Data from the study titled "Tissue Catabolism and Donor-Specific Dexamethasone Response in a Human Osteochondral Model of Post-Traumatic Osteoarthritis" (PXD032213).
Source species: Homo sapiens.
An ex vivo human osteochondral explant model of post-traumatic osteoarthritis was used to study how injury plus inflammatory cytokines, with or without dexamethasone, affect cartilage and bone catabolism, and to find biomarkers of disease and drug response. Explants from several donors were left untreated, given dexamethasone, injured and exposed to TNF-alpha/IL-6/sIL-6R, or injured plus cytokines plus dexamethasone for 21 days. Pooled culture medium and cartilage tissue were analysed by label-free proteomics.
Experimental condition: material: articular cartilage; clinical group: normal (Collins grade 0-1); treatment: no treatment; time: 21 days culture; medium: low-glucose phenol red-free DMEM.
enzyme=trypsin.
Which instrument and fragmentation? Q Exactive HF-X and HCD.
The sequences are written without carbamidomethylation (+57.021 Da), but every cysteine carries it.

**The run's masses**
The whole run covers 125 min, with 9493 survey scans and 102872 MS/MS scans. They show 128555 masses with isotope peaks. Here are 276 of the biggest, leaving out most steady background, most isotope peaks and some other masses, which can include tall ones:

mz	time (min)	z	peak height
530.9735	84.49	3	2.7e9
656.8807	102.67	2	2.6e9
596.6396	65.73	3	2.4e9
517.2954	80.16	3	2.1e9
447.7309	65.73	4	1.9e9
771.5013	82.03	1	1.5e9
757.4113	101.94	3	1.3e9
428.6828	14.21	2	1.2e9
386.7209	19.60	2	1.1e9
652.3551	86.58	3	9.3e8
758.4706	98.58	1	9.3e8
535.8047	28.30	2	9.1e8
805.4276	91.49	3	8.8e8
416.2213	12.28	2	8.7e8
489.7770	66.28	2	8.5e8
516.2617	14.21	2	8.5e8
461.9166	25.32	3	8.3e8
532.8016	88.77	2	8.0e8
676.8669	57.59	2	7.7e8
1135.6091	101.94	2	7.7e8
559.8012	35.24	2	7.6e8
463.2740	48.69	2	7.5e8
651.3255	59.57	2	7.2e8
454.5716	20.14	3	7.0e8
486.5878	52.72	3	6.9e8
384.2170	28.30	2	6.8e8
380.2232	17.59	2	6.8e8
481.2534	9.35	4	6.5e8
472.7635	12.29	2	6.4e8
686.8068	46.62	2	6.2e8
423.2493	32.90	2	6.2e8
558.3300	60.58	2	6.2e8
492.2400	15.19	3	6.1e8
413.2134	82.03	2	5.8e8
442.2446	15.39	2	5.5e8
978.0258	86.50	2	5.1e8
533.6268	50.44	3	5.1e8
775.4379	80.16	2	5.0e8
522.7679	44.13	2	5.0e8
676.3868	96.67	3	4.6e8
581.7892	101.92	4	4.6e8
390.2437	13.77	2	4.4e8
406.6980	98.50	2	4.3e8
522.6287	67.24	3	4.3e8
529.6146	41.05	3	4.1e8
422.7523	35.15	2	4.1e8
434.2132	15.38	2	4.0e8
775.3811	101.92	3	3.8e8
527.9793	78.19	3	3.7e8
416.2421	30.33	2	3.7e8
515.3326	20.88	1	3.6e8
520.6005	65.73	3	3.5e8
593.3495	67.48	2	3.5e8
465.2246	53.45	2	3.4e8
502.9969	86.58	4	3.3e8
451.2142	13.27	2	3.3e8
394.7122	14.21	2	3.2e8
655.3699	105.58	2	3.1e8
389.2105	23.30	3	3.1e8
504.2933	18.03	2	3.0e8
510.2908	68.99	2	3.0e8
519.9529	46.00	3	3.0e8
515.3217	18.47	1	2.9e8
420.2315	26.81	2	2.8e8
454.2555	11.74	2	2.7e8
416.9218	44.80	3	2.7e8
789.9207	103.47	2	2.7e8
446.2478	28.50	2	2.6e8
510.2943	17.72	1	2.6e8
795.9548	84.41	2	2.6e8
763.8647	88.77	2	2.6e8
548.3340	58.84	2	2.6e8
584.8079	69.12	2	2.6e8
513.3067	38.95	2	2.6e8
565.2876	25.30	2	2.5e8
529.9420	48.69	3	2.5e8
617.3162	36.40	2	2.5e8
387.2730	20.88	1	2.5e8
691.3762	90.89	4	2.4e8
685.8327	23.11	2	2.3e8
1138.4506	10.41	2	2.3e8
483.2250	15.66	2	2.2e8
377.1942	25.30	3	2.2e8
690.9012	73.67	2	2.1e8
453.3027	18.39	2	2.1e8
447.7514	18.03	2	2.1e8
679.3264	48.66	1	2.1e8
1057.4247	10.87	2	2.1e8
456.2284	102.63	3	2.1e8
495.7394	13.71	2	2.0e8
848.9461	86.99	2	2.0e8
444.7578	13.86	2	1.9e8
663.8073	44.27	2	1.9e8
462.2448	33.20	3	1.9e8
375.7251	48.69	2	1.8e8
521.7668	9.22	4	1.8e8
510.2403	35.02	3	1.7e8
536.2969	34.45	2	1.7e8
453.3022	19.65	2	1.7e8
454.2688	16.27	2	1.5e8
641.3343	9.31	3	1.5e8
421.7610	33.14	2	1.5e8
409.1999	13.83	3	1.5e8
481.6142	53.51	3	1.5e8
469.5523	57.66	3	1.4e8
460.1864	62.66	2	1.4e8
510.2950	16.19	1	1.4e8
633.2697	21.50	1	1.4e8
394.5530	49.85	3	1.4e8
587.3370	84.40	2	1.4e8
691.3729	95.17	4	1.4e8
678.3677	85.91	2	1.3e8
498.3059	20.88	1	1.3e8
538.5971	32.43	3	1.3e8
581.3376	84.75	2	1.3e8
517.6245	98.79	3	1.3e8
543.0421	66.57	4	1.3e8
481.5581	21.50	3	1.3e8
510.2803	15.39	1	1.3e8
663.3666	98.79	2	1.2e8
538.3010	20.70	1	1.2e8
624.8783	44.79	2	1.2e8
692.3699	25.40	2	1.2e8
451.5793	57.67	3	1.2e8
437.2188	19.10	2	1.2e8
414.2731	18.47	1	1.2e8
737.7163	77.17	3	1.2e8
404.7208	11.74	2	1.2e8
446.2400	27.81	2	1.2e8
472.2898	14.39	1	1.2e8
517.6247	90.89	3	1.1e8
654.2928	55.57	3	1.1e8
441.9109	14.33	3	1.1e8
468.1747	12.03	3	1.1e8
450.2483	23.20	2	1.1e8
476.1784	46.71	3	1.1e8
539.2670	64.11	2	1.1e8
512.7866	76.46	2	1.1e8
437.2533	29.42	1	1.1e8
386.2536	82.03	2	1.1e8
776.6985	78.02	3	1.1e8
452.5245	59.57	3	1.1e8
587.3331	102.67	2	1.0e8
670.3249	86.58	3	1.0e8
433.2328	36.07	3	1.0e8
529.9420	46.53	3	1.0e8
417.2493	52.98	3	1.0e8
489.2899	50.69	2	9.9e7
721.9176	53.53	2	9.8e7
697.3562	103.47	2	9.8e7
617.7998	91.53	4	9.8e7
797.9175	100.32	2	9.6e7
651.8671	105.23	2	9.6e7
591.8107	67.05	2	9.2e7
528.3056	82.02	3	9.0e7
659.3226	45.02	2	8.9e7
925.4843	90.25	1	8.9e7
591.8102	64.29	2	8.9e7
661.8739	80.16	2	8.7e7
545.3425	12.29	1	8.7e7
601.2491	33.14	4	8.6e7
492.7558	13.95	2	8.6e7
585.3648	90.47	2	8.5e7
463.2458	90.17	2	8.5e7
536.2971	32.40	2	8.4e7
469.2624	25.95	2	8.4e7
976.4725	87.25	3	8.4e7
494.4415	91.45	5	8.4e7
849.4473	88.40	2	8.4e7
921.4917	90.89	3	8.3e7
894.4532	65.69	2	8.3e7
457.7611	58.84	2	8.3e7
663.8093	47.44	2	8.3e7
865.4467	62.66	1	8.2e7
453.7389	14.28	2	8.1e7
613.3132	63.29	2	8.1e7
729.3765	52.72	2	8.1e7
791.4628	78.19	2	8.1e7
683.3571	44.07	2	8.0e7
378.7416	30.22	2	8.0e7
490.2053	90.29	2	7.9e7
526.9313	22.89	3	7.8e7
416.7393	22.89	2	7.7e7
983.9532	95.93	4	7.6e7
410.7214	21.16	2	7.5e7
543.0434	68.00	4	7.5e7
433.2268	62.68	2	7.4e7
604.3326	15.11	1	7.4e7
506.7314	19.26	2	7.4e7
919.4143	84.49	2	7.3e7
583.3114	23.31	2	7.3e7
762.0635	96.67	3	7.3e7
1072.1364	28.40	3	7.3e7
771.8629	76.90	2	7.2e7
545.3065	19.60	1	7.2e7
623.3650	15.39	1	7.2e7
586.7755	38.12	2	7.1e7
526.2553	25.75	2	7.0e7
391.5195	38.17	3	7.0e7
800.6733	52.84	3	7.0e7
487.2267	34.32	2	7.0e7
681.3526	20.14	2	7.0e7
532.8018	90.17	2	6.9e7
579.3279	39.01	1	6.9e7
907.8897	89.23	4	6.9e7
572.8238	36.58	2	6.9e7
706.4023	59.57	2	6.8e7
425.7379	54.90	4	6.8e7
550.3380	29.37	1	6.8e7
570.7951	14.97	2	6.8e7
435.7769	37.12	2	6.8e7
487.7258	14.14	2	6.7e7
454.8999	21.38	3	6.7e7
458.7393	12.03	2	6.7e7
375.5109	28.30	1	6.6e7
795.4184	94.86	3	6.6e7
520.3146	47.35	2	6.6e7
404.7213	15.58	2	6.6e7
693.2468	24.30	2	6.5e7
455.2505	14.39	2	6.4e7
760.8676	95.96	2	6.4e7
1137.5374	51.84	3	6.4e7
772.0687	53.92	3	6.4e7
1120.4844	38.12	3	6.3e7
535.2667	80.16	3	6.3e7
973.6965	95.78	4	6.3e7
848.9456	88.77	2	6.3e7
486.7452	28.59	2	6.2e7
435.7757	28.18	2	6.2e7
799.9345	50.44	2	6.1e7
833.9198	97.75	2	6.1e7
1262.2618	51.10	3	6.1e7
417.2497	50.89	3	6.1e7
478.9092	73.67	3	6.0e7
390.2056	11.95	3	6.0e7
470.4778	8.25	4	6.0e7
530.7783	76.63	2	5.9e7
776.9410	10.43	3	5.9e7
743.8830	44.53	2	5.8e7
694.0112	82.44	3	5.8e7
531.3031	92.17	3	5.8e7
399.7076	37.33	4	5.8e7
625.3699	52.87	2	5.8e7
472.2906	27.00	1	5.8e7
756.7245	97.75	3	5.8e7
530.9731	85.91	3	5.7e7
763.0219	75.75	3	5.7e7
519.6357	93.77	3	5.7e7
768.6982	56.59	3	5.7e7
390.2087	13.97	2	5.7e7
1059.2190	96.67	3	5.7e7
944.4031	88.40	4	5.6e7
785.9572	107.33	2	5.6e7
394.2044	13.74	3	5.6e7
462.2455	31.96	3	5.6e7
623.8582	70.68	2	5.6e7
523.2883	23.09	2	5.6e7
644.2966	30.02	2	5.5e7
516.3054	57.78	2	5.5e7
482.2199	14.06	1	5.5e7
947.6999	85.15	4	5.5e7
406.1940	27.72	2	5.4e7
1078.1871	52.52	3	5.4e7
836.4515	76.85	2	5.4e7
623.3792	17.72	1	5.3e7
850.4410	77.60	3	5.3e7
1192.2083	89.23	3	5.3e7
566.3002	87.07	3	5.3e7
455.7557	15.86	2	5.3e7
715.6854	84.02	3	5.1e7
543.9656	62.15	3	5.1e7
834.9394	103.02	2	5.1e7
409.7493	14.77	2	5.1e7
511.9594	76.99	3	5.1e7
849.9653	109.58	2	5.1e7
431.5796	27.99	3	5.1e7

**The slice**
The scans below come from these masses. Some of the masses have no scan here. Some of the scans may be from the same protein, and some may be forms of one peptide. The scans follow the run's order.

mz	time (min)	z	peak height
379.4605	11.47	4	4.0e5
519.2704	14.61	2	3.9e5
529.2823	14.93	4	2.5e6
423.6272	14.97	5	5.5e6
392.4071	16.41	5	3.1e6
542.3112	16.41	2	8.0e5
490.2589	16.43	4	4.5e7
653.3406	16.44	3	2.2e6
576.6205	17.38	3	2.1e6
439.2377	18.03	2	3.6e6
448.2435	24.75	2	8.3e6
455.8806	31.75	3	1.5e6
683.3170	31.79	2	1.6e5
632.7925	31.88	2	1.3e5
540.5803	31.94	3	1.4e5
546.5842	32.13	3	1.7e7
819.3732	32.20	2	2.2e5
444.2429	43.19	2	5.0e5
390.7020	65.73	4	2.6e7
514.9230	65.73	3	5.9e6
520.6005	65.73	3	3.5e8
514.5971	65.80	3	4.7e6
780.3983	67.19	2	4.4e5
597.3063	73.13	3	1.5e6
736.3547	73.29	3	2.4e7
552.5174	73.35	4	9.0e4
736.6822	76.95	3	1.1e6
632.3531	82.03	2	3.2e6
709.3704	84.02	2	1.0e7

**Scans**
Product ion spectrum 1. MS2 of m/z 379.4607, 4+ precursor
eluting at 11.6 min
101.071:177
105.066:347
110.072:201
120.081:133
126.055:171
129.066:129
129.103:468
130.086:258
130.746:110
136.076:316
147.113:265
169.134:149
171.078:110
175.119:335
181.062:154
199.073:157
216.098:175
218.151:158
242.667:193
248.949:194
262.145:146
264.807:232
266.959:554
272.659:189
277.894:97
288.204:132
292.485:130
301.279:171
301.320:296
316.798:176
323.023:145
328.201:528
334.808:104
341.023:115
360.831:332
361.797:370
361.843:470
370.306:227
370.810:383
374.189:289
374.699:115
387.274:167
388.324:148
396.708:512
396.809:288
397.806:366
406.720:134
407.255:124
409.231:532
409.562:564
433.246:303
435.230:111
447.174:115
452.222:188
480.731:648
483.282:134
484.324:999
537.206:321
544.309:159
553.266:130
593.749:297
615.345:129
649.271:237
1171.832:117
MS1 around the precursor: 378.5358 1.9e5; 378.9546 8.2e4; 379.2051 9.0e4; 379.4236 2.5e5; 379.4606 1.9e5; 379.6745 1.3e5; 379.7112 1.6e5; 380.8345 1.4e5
Matched peaks: 175.119 (y_1), 288.204 (y_2), 387.274 (y_3), 484.324 (y_4), 242.667 (y_4^2), 407.255 (b_3), 544.309 (b_4), 272.659 (b_4^2), 615.345 (b_5), 452.222 (b_7^2), 480.731 (b_8^2), 101.071 (immonium Q), 110.072 (immonium H)
Top candidate: RLHHACQGAPVLR
Estimated confidence: 0.99
Protein: Fibroblast growth factor-binding protein 2 (FGFBP2, Q9BYJ0)

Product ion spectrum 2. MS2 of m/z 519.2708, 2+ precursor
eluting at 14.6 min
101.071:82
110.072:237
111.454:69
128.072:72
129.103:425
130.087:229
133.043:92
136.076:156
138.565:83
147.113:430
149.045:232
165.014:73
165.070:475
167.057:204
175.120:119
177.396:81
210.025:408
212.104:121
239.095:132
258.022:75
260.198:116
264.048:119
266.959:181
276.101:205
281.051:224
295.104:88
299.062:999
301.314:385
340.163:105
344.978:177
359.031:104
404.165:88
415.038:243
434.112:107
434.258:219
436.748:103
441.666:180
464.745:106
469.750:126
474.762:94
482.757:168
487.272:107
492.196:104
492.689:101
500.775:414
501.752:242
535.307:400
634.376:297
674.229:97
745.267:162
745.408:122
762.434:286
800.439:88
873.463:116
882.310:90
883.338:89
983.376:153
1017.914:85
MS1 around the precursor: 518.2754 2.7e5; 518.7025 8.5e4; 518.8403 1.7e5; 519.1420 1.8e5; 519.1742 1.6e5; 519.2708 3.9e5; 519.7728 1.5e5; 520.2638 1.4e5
Matched peaks: 147.113 (y_1), 260.198 (y_2), 434.258 (y_4), 535.307 (y_5), 634.376 (y_6), 762.434 (y_7), 276.101 (b_2), 404.165 (b_3), 129.103 (y_1-18), 130.087 (y_1-17), 745.408 (y_7-17), 873.463 (y_8-17), 436.748 (y_8-18^2), 212.104 (b_2-64), 340.163 (b_3-64), 487.272 (prec-64^2), 101.071 (immonium Q)
Top candidate: M[+15.9949]QQVTSSLK
Estimated confidence: 0.99
Protein: Fibroblast growth factor-binding protein 2 (FGFBP2, Q9BYJ0)

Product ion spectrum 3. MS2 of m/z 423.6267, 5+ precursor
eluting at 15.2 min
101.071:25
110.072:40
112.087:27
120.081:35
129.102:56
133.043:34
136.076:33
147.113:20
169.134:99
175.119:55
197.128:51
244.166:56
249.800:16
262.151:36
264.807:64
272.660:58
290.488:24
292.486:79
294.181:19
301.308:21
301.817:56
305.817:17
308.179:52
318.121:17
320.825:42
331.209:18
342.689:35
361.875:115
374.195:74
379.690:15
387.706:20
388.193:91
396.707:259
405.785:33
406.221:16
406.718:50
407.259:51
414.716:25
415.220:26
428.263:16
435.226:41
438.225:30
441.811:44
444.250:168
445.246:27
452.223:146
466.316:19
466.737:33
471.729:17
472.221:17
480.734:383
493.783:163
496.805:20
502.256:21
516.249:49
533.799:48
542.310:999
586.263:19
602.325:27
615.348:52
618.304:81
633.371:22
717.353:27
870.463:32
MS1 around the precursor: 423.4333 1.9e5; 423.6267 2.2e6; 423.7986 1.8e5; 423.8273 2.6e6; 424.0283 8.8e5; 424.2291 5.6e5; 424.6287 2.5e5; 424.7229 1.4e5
Relative to scan 1, the neutral mass is about 599.28 Da heavier. Shared peaks include scan 1's b_4^2, b_5, b_7^2, b_8^2 and y_1. Shifted by that mass, divided by the ion's charge: scan 1's y_4^2 to 542.310 (y_9^2 here).
Matched peaks: 175.119 (y_1), 618.304 (y_5), 387.706 (y_6^2), 444.250 (y_7^2), 493.783 (y_8^2), 542.310 (y_9^2), 361.875 (y_9^3), 272.660 (b_4^2), 615.348 (b_5), 308.179 (b_5^2), 388.193 (b_6^2), 452.223 (b_7^2), 301.817 (b_7^3), 480.734 (b_8^2), 320.825 (b_8^3), 516.249 (b_9^2), 318.121 (y_2-17), 870.463 (y_7-17), 533.799 (y_9-17^2), 471.729 (b_8-18^2), 472.221 (b_8-17^2), 169.134 (internal PV-28), 197.128 (internal PV), 466.316 (internal PVLR), 101.071 (immonium Q), 110.072 (immonium H), 112.087 (immonium R-17), 133.043 (immonium C(cam))
Top candidate: RLHHACQGAPVLRPSVCR
Estimated confidence: 0.99
Protein: Fibroblast growth factor-binding protein 2 (FGFBP2, Q9BYJ0)

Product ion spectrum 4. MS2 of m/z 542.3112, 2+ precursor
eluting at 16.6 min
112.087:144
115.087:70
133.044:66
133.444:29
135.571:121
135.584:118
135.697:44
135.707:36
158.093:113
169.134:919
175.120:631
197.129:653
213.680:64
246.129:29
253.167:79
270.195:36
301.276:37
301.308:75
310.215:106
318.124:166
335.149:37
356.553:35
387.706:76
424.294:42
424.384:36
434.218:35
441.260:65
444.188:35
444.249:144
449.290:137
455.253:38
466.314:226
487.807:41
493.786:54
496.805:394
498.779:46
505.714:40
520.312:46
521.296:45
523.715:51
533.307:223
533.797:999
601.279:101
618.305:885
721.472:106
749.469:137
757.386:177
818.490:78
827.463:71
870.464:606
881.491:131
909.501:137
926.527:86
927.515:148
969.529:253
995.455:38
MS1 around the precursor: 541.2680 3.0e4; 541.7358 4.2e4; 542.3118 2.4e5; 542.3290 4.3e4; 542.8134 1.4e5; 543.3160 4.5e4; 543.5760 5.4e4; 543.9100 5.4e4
Relative to scan 3, the neutral mass is about 1030.49 Da lighter. The peaks in common include scan 3's y_1, y_5, y_6^2, y_7^2 and y_8^2.
Matched peaks: 175.120 (y_1), 335.149 (y_2), 434.218 (y_3), 618.305 (y_5), 387.706 (y_6^2), 444.249 (y_7^2), 493.786 (y_8^2), 197.129 (b_2), 310.215 (b_3), 466.314 (b_4), 749.469 (b_7), 909.501 (b_8), 455.253 (b_8^2), 158.093 (y_1-17), 318.124 (y_2-17), 601.279 (y_5-17), 757.386 (y_6-17), 870.464 (y_7-17), 969.529 (y_8-17), 449.290 (b_4-17), 169.134 (a_2), 721.472 (a_7), 533.307 (prec-18^2), 533.797 (prec-17^2), 270.195 (internal LR), 112.087 (immonium R-17), 133.044 (immonium C(cam))
Top candidate: PVLRPSVCR
Estimated confidence: 0.99
Protein: Fibroblast growth factor-binding protein 2 (FGFBP2, Q9BYJ0)

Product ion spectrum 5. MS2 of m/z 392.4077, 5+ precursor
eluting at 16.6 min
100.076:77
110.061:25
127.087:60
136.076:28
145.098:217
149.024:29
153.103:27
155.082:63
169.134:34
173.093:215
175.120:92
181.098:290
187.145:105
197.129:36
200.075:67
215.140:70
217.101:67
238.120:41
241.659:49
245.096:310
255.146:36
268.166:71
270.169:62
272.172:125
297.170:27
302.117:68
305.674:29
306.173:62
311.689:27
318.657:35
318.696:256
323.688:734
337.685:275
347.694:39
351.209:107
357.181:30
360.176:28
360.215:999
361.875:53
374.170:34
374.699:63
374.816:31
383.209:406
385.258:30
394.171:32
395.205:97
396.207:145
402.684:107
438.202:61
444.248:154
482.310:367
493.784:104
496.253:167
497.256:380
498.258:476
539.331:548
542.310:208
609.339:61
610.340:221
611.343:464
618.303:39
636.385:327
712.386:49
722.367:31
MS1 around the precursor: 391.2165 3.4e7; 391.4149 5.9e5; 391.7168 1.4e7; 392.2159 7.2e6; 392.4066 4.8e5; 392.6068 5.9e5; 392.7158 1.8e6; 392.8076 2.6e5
Relative to scan 3, the neutral mass is about 156.10 Da lighter. Shared peaks include that scan's y_1, y_5, y_7^2, y_8^2, y_9^2 and y_9^3. Moved by the same mass, divided by the ion's charge: scan 3's b_7^2 to 374.170 (b_6^2 here), b_8^2 to 402.684 (b_7^2 here), b_9^2 to 438.202 (b_8^2 here).
Matched peaks: 175.120 (y_1), 618.303 (y_5), 444.248 (y_7^2), 493.784 (y_8^2), 542.310 (y_9^2), 361.875 (y_9^3), 374.170 (b_6^2), 402.684 (b_7^2), 438.202 (b_8^2), 394.171 (b_7-17^2), 360.215 (a_3)
Top candidate: LHHACQGAPVLRPSVCR
Estimated confidence: 0.90
Protein: Fibroblast growth factor-binding protein 2 (FGFBP2, Q9BYJ0)
Likely interfering peptide: M[+15.9949]PGPLPR, charge 2, m/z 392.22; its peaks: 245.096 (b_2), 272.172 (y_2), 302.117 (b_3), 385.258 (y_3), 482.310 (y_4), 539.331 (y_5), 636.385 (y_6)

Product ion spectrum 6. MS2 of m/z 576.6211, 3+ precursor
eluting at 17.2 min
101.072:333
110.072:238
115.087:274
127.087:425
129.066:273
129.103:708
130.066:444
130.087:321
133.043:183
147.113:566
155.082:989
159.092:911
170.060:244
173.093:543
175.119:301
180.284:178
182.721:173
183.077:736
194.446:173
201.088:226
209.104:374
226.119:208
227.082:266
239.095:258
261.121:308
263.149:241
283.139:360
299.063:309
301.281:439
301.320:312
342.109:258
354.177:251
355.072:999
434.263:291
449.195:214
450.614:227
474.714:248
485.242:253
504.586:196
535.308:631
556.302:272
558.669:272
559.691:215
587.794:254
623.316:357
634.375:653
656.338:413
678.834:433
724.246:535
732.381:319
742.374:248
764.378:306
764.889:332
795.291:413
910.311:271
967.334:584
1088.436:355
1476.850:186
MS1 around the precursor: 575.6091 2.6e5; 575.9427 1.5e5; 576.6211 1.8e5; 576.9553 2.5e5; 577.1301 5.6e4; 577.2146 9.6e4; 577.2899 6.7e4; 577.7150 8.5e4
Against scan 2, the neutral mass is about 690.31 Da heavier. Shared peaks include scan 2's y_1, y_4, y_5 and y_6.
Matched peaks: 147.113 (y_1), 434.263 (y_4), 535.308 (y_5), 634.375 (y_6), 587.794 (y_10^2), 623.316 (y_11^2), 764.378 (y_14^2), 201.088 (b_2), 129.103 (y_1-18), 130.087 (y_1-17), 678.834 (y_12-17^2), 732.381 (y_14-64^2), 183.077 (b_2-18), 173.093 (a_2), 226.119 (internal AGP), 283.139 (internal GPQ), 354.177 (internal AGPQ), 101.072 (immonium Q), 110.072 (immonium H)
Top candidate: EAGPQAHM[+15.9949]QQVTSSLK
Estimated confidence: 0.90
Protein: Fibroblast growth factor-binding protein 2 (FGFBP2, Q9BYJ0)
Likely interfering peptide: WGDACDNCR, charge 2, m/z 577.21; its peaks: 175.119 (y_1), 449.195 (y_3), 724.246 (y_5), 795.291 (y_6), 910.311 (y_7), 967.334 (y_8)

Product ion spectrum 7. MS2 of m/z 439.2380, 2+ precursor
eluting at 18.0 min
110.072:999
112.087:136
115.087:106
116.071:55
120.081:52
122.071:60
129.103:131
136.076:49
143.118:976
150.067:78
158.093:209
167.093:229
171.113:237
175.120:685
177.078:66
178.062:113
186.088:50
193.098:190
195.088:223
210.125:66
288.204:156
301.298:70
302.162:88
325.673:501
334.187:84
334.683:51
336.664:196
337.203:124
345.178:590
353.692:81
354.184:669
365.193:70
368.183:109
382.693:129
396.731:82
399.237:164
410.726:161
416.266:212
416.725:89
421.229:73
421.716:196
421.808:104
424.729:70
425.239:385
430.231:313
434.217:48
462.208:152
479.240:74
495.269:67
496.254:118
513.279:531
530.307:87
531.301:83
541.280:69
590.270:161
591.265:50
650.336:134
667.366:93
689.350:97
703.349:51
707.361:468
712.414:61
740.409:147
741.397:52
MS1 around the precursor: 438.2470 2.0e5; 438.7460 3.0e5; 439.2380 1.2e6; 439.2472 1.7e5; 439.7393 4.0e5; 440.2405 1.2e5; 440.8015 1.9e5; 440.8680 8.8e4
Matched peaks: 175.120 (y_1), 288.204 (y_2), 416.266 (y_3), 513.279 (y_4), 650.336 (y_5), 325.673 (y_5^2), 707.361 (y_6), 354.184 (y_6^2), 410.726 (y_7^2), 171.113 (b_2), 365.193 (b_4), 462.208 (b_5), 590.270 (b_6), 703.349 (b_7), 158.093 (y_1-17), 399.237 (y_3-17), 495.269 (y_4-18), 496.254 (y_4-17), 689.350 (y_6-18), 345.178 (y_6-18^2), 210.125 (b_3-18), 143.118 (a_2), 434.217 (a_5), 430.231 (prec-18^2), 167.093 (internal GH-28), 195.088 (internal GH), 110.072 (immonium H), 112.087 (immonium R-17)
Top candidate: GLGHD[-18.0106]QLR
Estimated confidence: 0.70
Other contenders: anything else 0.30

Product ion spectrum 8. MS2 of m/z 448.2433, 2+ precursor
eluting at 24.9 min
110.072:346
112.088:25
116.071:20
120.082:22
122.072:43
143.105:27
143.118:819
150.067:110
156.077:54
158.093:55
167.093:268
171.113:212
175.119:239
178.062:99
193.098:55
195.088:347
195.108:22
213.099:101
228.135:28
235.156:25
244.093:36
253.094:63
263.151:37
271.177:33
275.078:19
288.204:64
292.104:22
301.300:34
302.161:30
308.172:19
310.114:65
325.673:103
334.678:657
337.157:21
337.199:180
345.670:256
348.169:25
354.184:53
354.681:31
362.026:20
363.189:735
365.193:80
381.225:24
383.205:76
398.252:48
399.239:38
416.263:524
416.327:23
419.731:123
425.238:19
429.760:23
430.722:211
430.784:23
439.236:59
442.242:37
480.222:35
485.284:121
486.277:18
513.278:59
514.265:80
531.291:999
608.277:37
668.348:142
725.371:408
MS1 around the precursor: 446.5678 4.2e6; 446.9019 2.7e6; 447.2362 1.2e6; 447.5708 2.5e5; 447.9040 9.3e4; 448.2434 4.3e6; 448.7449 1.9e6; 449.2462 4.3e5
Matched peaks: 175.119 (y_1), 288.204 (y_2), 416.263 (y_3), 531.291 (y_4), 668.348 (y_5), 334.678 (y_5^2), 725.371 (y_6), 363.189 (y_6^2), 419.731 (y_7^2), 171.113 (b_2), 228.135 (b_3), 365.193 (b_4), 480.222 (b_5), 608.277 (b_6), 158.093 (y_1-17), 271.177 (y_2-17), 398.252 (y_3-18), 399.239 (y_3-17), 513.278 (y_4-18), 514.265 (y_4-17), 325.673 (y_5-18^2), 354.184 (y_6-18^2), 143.118 (a_2), 337.199 (a_4), 439.236 (prec-18^2), 167.093 (internal GH-28), 195.088 (internal GH), 244.093 (internal DQ), 253.094 (internal HD), 308.172 (internal LGH), 310.114 (internal GHD), 110.072 (immonium H), 112.088 (immonium R-17)
Top candidate: GLGHDQLR
Estimated confidence: 0.75
Other contenders: anything else 0.25

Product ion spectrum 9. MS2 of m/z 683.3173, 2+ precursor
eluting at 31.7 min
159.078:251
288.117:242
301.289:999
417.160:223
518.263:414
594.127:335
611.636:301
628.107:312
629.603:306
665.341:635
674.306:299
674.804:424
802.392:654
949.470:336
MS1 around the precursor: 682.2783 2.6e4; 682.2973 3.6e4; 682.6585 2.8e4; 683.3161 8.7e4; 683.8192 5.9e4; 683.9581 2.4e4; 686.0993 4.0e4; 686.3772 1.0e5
Matched peaks: 518.263 (y_5), 665.341 (y_6), 802.392 (y_7), 949.470 (y_8), 159.078 (b_2), 288.117 (b_3), 417.160 (b_4), 674.306 (prec-18^2), 674.804 (prec-17^2)
Top candidate: TGEEFHFQTGGR
Estimated confidence: 0.99
Protein: Fibroblast growth factor-binding protein 2 (FGFBP2, Q9BYJ0)

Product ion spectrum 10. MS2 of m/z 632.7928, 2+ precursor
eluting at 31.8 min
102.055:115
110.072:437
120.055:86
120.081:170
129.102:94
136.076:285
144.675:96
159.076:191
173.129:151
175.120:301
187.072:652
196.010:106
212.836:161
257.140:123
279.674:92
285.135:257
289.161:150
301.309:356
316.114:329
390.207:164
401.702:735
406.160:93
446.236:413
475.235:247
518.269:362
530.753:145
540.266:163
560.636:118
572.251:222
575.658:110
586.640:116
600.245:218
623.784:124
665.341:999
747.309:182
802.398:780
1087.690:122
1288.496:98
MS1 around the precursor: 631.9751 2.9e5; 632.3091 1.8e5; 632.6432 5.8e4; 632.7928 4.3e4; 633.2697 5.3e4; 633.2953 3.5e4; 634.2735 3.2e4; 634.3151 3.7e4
Compared with scan 9, this peptide measures about 101.05 Da lighter. Recurring here: that scan's y_5, y_6 and y_7. Shifted by that mass: that scan's b_3 to 187.072 (b_2 here), b_4 to 316.114 (b_3 here).
Matched peaks: 175.120 (y_1), 289.161 (y_3), 390.207 (y_4), 518.269 (y_5), 665.341 (y_6), 802.398 (y_7), 401.702 (y_7^2), 475.235 (y_8^2), 187.072 (b_2), 316.114 (b_3), 600.245 (b_5), 747.309 (b_6), 530.753 (y_9-18^2), 159.076 (a_2), 572.251 (a_5), 623.784 (prec-18^2), 257.140 (internal FH-28), 285.135 (internal FH), 406.160 (internal EEF), 102.055 (immonium E), 110.072 (immonium H), 120.081 (immonium F)
Top candidate: GEEFHFQTGGR
Estimated confidence: 0.99
Protein: Fibroblast growth factor-binding protein 2 (FGFBP2, Q9BYJ0)

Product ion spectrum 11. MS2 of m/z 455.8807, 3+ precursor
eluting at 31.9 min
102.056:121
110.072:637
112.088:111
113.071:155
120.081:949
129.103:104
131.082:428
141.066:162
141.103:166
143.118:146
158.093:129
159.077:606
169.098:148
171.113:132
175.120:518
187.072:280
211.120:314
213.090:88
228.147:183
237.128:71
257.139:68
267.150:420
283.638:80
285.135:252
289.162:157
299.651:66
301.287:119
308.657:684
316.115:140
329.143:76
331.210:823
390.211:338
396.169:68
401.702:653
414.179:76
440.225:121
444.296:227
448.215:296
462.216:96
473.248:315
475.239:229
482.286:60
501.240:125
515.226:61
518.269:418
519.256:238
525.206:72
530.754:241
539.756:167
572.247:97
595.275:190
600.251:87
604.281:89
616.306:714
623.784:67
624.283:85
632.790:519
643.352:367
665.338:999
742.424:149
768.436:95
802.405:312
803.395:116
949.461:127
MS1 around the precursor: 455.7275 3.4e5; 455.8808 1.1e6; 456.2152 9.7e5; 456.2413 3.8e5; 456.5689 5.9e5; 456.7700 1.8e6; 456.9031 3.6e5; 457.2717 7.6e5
Same neutral mass as scan 9, in a different charge state and at about the same time. Shared peaks include that scan's b_2, y_5, y_6, y_7 and y_8.
Matched peaks: 175.120 (y_1), 289.162 (y_3), 390.211 (y_4), 518.269 (y_5), 665.338 (y_6), 802.405 (y_7), 401.702 (y_7^2), 949.461 (y_8), 475.239 (y_8^2), 539.756 (y_9^2), 604.281 (y_10^2), 632.790 (y_11^2), 159.077 (b_2), 158.093 (y_1-17), 501.240 (y_5-17), 530.754 (y_9-18^2), 595.275 (y_10-18^2), 623.784 (y_11-18^2), 624.283 (y_11-17^2), 141.066 (b_2-18), 131.082 (a_2), 187.072 (internal GE), 257.139 (internal FH-28), 285.135 (internal FH), 316.115 (internal GEE), 396.169 (internal EFH-18), 414.179 (internal EFH), 102.056 (immonium E), 110.072 (immonium H), 112.088 (immonium R-17), 120.081 (immonium F)
Top candidate: TGEEFHFQTGGR
Estimated confidence: 0.99
Protein: Fibroblast growth factor-binding protein 2 (FGFBP2, Q9BYJ0)

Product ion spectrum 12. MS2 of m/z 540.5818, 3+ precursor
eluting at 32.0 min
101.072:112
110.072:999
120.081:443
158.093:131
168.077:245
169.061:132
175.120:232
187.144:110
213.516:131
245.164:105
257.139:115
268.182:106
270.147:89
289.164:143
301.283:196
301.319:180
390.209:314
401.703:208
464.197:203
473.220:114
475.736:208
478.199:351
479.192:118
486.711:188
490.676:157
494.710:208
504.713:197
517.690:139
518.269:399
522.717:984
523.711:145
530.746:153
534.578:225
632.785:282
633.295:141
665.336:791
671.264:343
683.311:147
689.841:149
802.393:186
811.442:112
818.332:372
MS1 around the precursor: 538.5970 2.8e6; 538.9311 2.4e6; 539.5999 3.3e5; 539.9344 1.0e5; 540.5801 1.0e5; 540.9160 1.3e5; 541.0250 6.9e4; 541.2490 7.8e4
Relative to scan 11, this peptide measures about 254.10 Da heavier. The peaks in common include scan 11's y_1, y_3, y_4, y_5, y_6, y_7, y_7^2 and y_11^2.
Matched peaks: 175.120 (y_1), 289.164 (y_3), 390.209 (y_4), 518.269 (y_5), 665.336 (y_6), 802.393 (y_7), 401.703 (y_7^2), 632.785 (y_11^2), 683.311 (y_12^2), 671.264 (b_7), 818.332 (b_8), 478.199 (b_9^2), 530.746 (y_9-18^2), 168.077 (b_2-18), 169.061 (b_2-17), 101.072 (a_1), 158.093 (a_2), 534.578 (prec-18^3), 110.072 (immonium H), 120.081 (immonium F)
Top candidate: QGS[-18.0106]TGEEFHFQTGGR
Estimated confidence: 0.75
Other contenders: QGST[-18.0106]GEEFHFQTGGR 0.10; anything else 0.15
Protein: Fibroblast growth factor-binding protein 2 (FGFBP2, Q9BYJ0)

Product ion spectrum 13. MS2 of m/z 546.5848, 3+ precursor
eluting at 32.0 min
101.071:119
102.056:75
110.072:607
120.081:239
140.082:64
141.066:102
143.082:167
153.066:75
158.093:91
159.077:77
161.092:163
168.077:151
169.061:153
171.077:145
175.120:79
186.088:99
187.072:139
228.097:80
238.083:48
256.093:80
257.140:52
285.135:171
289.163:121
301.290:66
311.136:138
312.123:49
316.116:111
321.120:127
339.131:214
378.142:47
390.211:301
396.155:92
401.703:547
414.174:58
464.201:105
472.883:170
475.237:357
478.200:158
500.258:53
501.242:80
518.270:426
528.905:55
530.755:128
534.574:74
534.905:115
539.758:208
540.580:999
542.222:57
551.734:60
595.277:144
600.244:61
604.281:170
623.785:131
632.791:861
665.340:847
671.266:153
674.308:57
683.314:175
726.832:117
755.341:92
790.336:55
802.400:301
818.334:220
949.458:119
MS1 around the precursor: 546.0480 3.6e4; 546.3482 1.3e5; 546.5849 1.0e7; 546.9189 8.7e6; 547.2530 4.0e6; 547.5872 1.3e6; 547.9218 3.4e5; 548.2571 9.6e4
Relative to scan 11, this peptide measures about 272.11 Da heavier. The peaks in common include that scan's y_6, y_7, y_7^2, y_8, y_8^2, y_9^2, y_10^2 and y_11^2.
Matched peaks: 175.120 (y_1), 289.163 (y_3), 390.211 (y_4), 518.270 (y_5), 665.340 (y_6), 802.400 (y_7), 401.703 (y_7^2), 949.458 (y_8), 475.237 (y_8^2), 539.758 (y_9^2), 604.281 (y_10^2), 632.791 (y_11^2), 683.314 (y_12^2), 726.832 (y_13^2), 755.341 (y_14^2), 186.088 (b_2), 500.258 (y_5-18), 501.242 (y_5-17), 530.755 (y_9-18^2), 595.277 (y_10-18^2), 623.785 (y_11-18^2), 674.308 (y_12-18^2), 168.077 (b_2-18), 169.061 (b_2-17), 256.093 (b_3-17), 542.222 (b_6-18), 671.266 (b_7-18), 818.334 (b_8-18), 478.200 (b_9-18^2), 551.734 (b_10-18^2), 101.071 (a_1), 158.093 (a_2), 540.580 (prec-18^3), 141.066 (internal TG-18), 159.077 (internal TG), 187.072 (internal GE), 257.140 (internal FH-28), 285.135 (internal FH), 316.116 (internal GEE), 102.056 (immonium E), 110.072 (immonium H), 120.081 (immonium F)
Top candidate: QGSTGEEFHFQTGGR
Estimated confidence: 0.99
Protein: Fibroblast growth factor-binding protein 2 (FGFBP2, Q9BYJ0)

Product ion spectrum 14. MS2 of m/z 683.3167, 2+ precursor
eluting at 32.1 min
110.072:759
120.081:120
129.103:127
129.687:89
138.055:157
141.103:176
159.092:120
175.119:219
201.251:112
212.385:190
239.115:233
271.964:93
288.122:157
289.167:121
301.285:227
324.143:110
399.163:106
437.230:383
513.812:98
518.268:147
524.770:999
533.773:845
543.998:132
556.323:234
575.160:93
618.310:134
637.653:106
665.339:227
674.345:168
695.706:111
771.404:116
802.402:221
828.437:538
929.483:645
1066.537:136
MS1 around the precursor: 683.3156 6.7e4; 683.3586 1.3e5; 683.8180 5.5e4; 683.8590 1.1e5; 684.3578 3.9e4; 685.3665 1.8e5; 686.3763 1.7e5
The same precursor as scan 9 and at about the same time. The peaks in common include that scan's b_3, y_5, y_6 and y_7.
Matched peaks: 175.119 (y_1), 289.167 (y_3), 518.268 (y_5), 665.339 (y_6), 802.402 (y_7), 288.122 (b_3), 110.072 (immonium H), 120.081 (immonium F)
Top candidate: TGEEFHFQTGGR
Estimated confidence: 0.99
Protein: Fibroblast growth factor-binding protein 2 (FGFBP2, Q9BYJ0)

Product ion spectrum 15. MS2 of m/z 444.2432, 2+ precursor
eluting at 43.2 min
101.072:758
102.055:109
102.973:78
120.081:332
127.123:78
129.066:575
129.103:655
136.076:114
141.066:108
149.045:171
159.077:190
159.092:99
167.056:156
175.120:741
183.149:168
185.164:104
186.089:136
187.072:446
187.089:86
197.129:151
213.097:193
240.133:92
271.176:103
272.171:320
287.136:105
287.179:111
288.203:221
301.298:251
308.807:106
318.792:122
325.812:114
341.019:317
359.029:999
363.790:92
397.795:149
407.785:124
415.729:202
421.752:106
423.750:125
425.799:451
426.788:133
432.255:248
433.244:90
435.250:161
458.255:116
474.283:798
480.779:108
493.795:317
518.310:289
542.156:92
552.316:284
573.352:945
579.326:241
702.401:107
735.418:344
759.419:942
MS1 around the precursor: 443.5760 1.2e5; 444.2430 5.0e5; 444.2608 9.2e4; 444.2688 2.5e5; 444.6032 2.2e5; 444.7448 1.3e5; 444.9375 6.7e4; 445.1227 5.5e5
Matched peaks: 175.120 (y_1), 288.203 (y_2), 474.283 (y_3), 573.352 (y_4), 287.179 (y_4^2), 702.401 (y_5), 759.419 (y_6), 415.729 (y_7^2), 129.066 (b_2), 186.089 (b_3), 271.176 (y_2-17), 101.072 (a_2), 102.055 (immonium E), 159.092 (immonium W)
Top candidate: GAGEVWLR
Estimated confidence: 0.99
Protein: Fibroblast growth factor-binding protein 2 (FGFBP2, Q9BYJ0)

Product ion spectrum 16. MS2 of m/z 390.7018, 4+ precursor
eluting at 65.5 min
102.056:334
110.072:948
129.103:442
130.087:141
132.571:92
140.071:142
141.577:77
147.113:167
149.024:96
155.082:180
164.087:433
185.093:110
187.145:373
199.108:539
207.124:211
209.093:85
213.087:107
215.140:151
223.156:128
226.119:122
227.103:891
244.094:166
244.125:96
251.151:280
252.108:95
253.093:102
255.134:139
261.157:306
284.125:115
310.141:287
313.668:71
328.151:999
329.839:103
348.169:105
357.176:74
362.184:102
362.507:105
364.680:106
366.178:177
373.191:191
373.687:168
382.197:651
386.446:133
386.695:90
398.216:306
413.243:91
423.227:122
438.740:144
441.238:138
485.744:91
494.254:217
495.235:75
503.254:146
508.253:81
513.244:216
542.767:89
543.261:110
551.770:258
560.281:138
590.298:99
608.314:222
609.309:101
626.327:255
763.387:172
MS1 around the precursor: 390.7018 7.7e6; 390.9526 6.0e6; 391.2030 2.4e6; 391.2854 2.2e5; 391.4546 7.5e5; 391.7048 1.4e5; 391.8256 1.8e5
Matched peaks: 147.113 (y_1), 503.254 (y_9^2), 560.281 (y_10^2), 227.103 (b_2), 328.151 (b_3), 441.238 (b_4), 129.103 (y_1-18), 130.087 (y_1-17), 494.254 (y_9-18^2), 551.770 (y_10-17^2), 608.314 (y_11-17^2), 209.093 (b_2-18), 310.141 (b_3-18), 423.227 (b_4-18), 102.056 (a_1), 199.108 (a_2), 413.243 (a_4), 386.446 (prec-17^4), 386.695 (prec-17^4 iso1)
Top candidate: EPTLNKVLDACDGK
Estimated confidence: 0.90
Protein: Cilia- and flagella-associated protein 43 (CFAP43, Q8NDM7)

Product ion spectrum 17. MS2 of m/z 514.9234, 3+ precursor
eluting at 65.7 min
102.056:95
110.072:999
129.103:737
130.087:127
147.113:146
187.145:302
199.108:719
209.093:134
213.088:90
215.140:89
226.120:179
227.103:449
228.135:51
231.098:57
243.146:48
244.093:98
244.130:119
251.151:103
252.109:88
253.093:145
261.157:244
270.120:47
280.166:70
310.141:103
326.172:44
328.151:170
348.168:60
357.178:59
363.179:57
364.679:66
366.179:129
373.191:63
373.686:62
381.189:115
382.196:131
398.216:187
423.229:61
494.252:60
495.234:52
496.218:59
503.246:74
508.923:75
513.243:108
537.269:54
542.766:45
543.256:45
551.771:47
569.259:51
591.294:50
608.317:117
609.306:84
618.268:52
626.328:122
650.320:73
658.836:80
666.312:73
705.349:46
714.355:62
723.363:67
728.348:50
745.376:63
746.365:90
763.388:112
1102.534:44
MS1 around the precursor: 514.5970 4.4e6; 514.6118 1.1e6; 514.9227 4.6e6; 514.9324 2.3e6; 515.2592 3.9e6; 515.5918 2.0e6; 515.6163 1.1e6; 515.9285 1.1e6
Matched peaks: 147.113 (y_1), 503.246 (y_9^2), 1102.534 (y_10), 551.771 (y_10^2), 608.317 (y_11^2), 658.836 (y_12^2), 227.103 (b_2), 328.151 (b_3), 129.103 (y_1-18), 130.087 (y_1-17), 231.098 (y_4-18^2), 494.252 (y_9-18^2), 542.766 (y_10-18^2), 543.256 (y_10-17^2), 650.320 (y_12-17^2), 209.093 (b_2-18), 310.141 (b_3-18), 423.229 (b_4-18), 102.056 (a_1), 199.108 (a_2), 508.923 (prec-18^3)
Top candidate: EPTLN[-17.0265]KVLDACDGK
Estimated confidence: 0.25
Other contenders: anything else 0.75
Protein: Cilia- and flagella-associated protein 43 (CFAP43, Q8NDM7), if the peptide is right

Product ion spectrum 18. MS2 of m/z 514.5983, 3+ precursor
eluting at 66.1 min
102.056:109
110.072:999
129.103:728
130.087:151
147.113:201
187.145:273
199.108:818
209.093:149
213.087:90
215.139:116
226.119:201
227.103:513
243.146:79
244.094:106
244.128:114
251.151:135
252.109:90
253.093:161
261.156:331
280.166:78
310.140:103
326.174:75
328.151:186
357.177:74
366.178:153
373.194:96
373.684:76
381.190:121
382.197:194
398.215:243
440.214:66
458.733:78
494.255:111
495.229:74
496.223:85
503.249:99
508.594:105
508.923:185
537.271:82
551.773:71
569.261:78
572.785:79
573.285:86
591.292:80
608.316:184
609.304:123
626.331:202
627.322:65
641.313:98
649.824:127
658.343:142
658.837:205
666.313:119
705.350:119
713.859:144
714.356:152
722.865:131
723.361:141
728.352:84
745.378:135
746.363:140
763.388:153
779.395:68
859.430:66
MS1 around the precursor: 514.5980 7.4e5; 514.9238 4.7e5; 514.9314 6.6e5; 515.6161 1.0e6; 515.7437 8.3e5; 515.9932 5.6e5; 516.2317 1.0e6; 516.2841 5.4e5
Matched peaks: no assignments
Top candidate: none found

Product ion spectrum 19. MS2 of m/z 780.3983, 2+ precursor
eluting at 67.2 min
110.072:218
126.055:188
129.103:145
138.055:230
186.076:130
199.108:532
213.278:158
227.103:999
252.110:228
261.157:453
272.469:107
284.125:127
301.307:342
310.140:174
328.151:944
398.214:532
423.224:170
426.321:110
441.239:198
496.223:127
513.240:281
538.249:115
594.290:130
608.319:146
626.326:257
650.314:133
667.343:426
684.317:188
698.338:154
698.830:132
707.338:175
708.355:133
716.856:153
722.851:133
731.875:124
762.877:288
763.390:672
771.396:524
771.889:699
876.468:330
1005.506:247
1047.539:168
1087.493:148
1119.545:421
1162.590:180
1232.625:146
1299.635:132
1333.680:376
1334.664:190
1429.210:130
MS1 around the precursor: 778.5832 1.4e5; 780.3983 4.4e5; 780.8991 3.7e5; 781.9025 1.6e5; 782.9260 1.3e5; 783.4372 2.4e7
Same neutral mass as scan 16, in a different charge state, but 2 min later. Shared peaks include that scan's b_2, b_3 and b_4.
Matched peaks: 1005.506 (y_9), 1119.545 (y_10), 1232.625 (y_11), 1333.680 (y_12), 667.343 (y_12^2), 227.103 (b_2), 328.151 (b_3), 441.239 (b_4), 707.338 (b_13^2), 129.103 (y_1-18), 310.140 (b_3-18), 423.224 (b_4-18), 538.249 (b_5-17), 698.338 (b_13-18^2), 698.830 (b_13-17^2), 199.108 (a_2)
Top candidate: EPTLNKVLDACDGK
Estimated confidence: 0.50
Other contenders: PETLNKVLDACDGK 0.40
Protein: Cilia- and flagella-associated protein 43 (CFAP43, Q8NDM7), if the peptide is right

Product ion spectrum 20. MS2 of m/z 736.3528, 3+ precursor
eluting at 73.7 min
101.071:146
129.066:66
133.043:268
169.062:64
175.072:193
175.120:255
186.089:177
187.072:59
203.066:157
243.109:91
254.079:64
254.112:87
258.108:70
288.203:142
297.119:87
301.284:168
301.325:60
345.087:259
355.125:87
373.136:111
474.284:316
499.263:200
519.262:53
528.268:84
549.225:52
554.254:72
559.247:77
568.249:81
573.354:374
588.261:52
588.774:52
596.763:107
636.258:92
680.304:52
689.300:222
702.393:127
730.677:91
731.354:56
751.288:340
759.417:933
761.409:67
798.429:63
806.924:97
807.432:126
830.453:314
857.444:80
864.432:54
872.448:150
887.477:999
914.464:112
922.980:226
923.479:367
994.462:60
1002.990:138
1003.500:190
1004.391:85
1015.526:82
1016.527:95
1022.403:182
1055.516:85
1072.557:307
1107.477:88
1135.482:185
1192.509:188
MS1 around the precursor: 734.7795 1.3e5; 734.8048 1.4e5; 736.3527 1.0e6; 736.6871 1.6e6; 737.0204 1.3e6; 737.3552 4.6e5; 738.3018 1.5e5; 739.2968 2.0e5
Against scan 15, the neutral mass is about 1319.56 Da heavier. Shared peaks include scan 15's y_1, y_2, y_3, y_4, y_5 and y_6.
Matched peaks: 175.120 (y_1), 288.203 (y_2), 474.284 (y_3), 573.354 (y_4), 702.393 (y_5), 759.417 (y_6), 830.453 (y_7), 887.477 (y_8), 1015.526 (y_9), 1072.557 (y_10), 806.924 (y_15^2), 872.448 (y_16^2), 922.980 (y_17^2), 1002.990 (y_18^2), 203.066 (b_2), 751.288 (b_6), 1022.403 (b_9), 1135.482 (b_10), 568.249 (b_10^2), 1192.509 (b_11), 596.763 (b_11^2), 689.300 (b_13^2), 499.263 (y_9-18^2), 1055.516 (y_10-17), 528.268 (y_10-17^2), 798.429 (y_15-17^2), 914.464 (y_17-17^2), 345.087 (b_3-18), 1004.391 (b_9-18), 559.247 (b_10-18^2), 680.304 (b_13-18^2), 175.072 (a_2), 730.677 (prec-17^3), 129.066 (internal GA), 169.062 (internal GE-18), 186.089 (internal GQ), 187.072 (internal GE), 243.109 (internal GQG), 258.108 (internal AGE), 549.225 (internal CTMR), 101.071 (immonium Q), 133.043 (immonium C(cam)), 807.432 (y_15^2 iso1), 923.479 (y_17^2 iso1), 1016.527 (y_9 iso1)
Top candidate: DSCTMRPSSLGQGAGEVWLR
Estimated confidence: 0.99
Protein: Fibroblast growth factor-binding protein 2 (FGFBP2, Q9BYJ0)

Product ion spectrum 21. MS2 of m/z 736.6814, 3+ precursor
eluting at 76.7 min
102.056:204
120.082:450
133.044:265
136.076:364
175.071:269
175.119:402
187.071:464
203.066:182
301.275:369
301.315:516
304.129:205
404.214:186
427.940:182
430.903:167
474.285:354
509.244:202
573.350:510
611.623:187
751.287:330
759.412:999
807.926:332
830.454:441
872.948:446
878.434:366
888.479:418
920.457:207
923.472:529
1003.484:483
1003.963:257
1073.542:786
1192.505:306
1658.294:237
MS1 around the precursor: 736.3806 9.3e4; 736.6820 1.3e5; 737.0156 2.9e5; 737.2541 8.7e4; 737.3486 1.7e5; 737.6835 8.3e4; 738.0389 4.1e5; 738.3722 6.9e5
Relative to scan 20, this peptide measures about 0.99 Da heavier. Recurring here: scan 20's b_2, b_6, b_11, y_1, y_3, y_4, y_6 and y_7. Moved by the same mass, divided by the ion's charge: that scan's y_10 to 1073.542, y_16^2 to 872.948, y_17^2 to 923.472, y_18^2 to 1003.484.
Matched peaks: 175.119 (y_1), 474.285 (y_3), 573.350 (y_4), 759.412 (y_6), 830.454 (y_7), 1073.542 (y_10), 872.948 (y_16^2), 923.472 (y_17^2), 1003.484 (y_18^2), 203.066 (b_2), 751.287 (b_6), 1192.505 (b_11), 175.071 (a_2), 187.071 (internal GQ[+0.9840]), 102.056 (immonium E), 133.044 (immonium C(cam))
Top candidate: DSCTMRPSSLGQ[+0.9840]GAGEVWLR
Estimated confidence: 0.95
Protein: Fibroblast growth factor-binding protein 2 (FGFBP2, Q9BYJ0)

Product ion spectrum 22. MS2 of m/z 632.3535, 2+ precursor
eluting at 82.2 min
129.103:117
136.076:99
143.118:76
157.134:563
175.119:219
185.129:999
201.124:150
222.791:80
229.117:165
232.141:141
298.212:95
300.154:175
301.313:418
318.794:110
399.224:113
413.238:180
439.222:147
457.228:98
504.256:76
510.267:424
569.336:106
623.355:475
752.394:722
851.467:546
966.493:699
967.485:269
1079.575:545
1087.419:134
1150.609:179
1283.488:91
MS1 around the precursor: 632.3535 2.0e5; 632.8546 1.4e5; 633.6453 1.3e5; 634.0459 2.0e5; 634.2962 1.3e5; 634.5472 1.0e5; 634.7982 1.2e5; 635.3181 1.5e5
Matched peaks: 175.119 (y_1), 439.222 (y_3), 510.267 (y_4), 623.355 (y_5), 752.394 (y_6), 851.467 (y_7), 966.493 (y_8), 1079.575 (y_9), 1150.609 (y_10), 185.129 (b_2), 298.212 (b_3), 413.238 (b_4), 157.134 (a_2), 201.124 (internal LD-28), 229.117 (internal LD), 300.154 (internal ALD), 399.224 (internal ALDV), 457.228 (internal LDVE), 136.076 (immonium Y)
Top candidate: LALDVEIATYR
Estimated confidence: 0.99
Protein: Keratin, type II cytoskeletal 2 epidermal (KRT2, P35908) (or a close relative), a common contaminant

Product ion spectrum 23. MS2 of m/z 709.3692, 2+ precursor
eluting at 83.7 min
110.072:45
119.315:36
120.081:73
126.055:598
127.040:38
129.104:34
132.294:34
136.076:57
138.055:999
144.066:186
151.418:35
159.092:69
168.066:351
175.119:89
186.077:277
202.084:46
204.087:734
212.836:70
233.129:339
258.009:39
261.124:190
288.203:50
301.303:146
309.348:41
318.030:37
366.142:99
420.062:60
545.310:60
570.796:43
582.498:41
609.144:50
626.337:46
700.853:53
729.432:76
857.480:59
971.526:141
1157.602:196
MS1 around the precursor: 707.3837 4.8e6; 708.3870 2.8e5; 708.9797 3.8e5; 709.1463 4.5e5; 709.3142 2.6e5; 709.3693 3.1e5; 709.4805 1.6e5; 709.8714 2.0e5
Matched peaks: 175.119 (y_1), 288.203 (y_2), 545.310 (y_4), 729.432 (y_6), 857.480 (y_7), 971.526 (y_8), 1157.602 (y_9), 261.124 (b_2), 570.796 (y_9-17^2), 233.129 (a_2), 700.853 (prec-17^2), 136.076 (immonium Y), 159.092 (immonium W)
Top candidate: PYWNQALQELR
Estimated confidence: 0.99
Protein: Fibroblast growth factor-binding protein 2 (FGFBP2, Q9BYJ0)

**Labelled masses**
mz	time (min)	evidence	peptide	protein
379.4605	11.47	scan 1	RLHHACQGAPVLR	FGFBP2
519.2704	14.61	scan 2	M[+15.9949]QQVTSSLK	FGFBP2
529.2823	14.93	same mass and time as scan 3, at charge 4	RLHHACQGAPVLRPSVCR	FGFBP2
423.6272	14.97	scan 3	RLHHACQGAPVLRPSVCR	FGFBP2
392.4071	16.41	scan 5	LHHACQGAPVLRPSVCR	FGFBP2
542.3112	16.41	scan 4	PVLRPSVCR	FGFBP2
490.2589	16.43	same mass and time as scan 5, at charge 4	LHHACQGAPVLRPSVCR	FGFBP2
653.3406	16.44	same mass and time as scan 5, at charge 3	LHHACQGAPVLRPSVCR	FGFBP2
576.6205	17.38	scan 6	EAGPQAHM[+15.9949]QQVTSSLK	FGFBP2
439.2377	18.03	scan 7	GLGHD[-18.0106]QLR (uncertain)	-
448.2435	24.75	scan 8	GLGHDQLR (uncertain)	-
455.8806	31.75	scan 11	TGEEFHFQTGGR	FGFBP2
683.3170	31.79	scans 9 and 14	TGEEFHFQTGGR	FGFBP2
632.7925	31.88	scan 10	GEEFHFQTGGR	FGFBP2
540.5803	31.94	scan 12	QGS[-18.0106]TGEEFHFQTGGR (site uncertain)	FGFBP2
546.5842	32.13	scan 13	QGSTGEEFHFQTGGR	FGFBP2
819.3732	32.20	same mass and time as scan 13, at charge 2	QGSTGEEFHFQTGGR	FGFBP2
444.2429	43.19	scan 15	GAGEVWLR	FGFBP2
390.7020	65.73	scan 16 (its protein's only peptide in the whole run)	EPTLNKVLDACDGK	CFAP43 (rests on one peptide)
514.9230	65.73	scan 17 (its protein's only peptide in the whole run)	EPTLN[-17.0265]KVLDACDGK (only a guess)	CFAP43, if the peptide is right (rests on one peptide)
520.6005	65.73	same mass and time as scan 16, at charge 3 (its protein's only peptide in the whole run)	EPTLNKVLDACDGK	CFAP43 (rests on one peptide)
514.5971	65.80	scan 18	unknown	-
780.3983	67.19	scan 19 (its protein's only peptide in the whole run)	EPTLNKVLDACDGK (uncertain)	CFAP43, if the peptide is right (rests on one peptide)
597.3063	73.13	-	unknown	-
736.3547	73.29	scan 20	DSCTMRPSSLGQGAGEVWLR	FGFBP2
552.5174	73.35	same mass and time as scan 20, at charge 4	DSCTMRPSSLGQGAGEVWLR	FGFBP2
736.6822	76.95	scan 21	DSCTMRPSSLGQ[+0.9840]GAGEVWLR	FGFBP2
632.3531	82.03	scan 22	LALDVEIATYR	KRT2 (or a close relative), a contaminant
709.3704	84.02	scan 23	PYWNQALQELR	FGFBP2

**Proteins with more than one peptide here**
- Scans 1, 2, 3, 4, 5, 6, 9, 10, 11, 12, 13, 14, 15, 20, 21 and 23: 12 peptides of Fibroblast growth factor-binding protein 2 (FGFBP2, Q9BYJ0). These scans cover residues 26-60 and 90-134 of its 223 residues.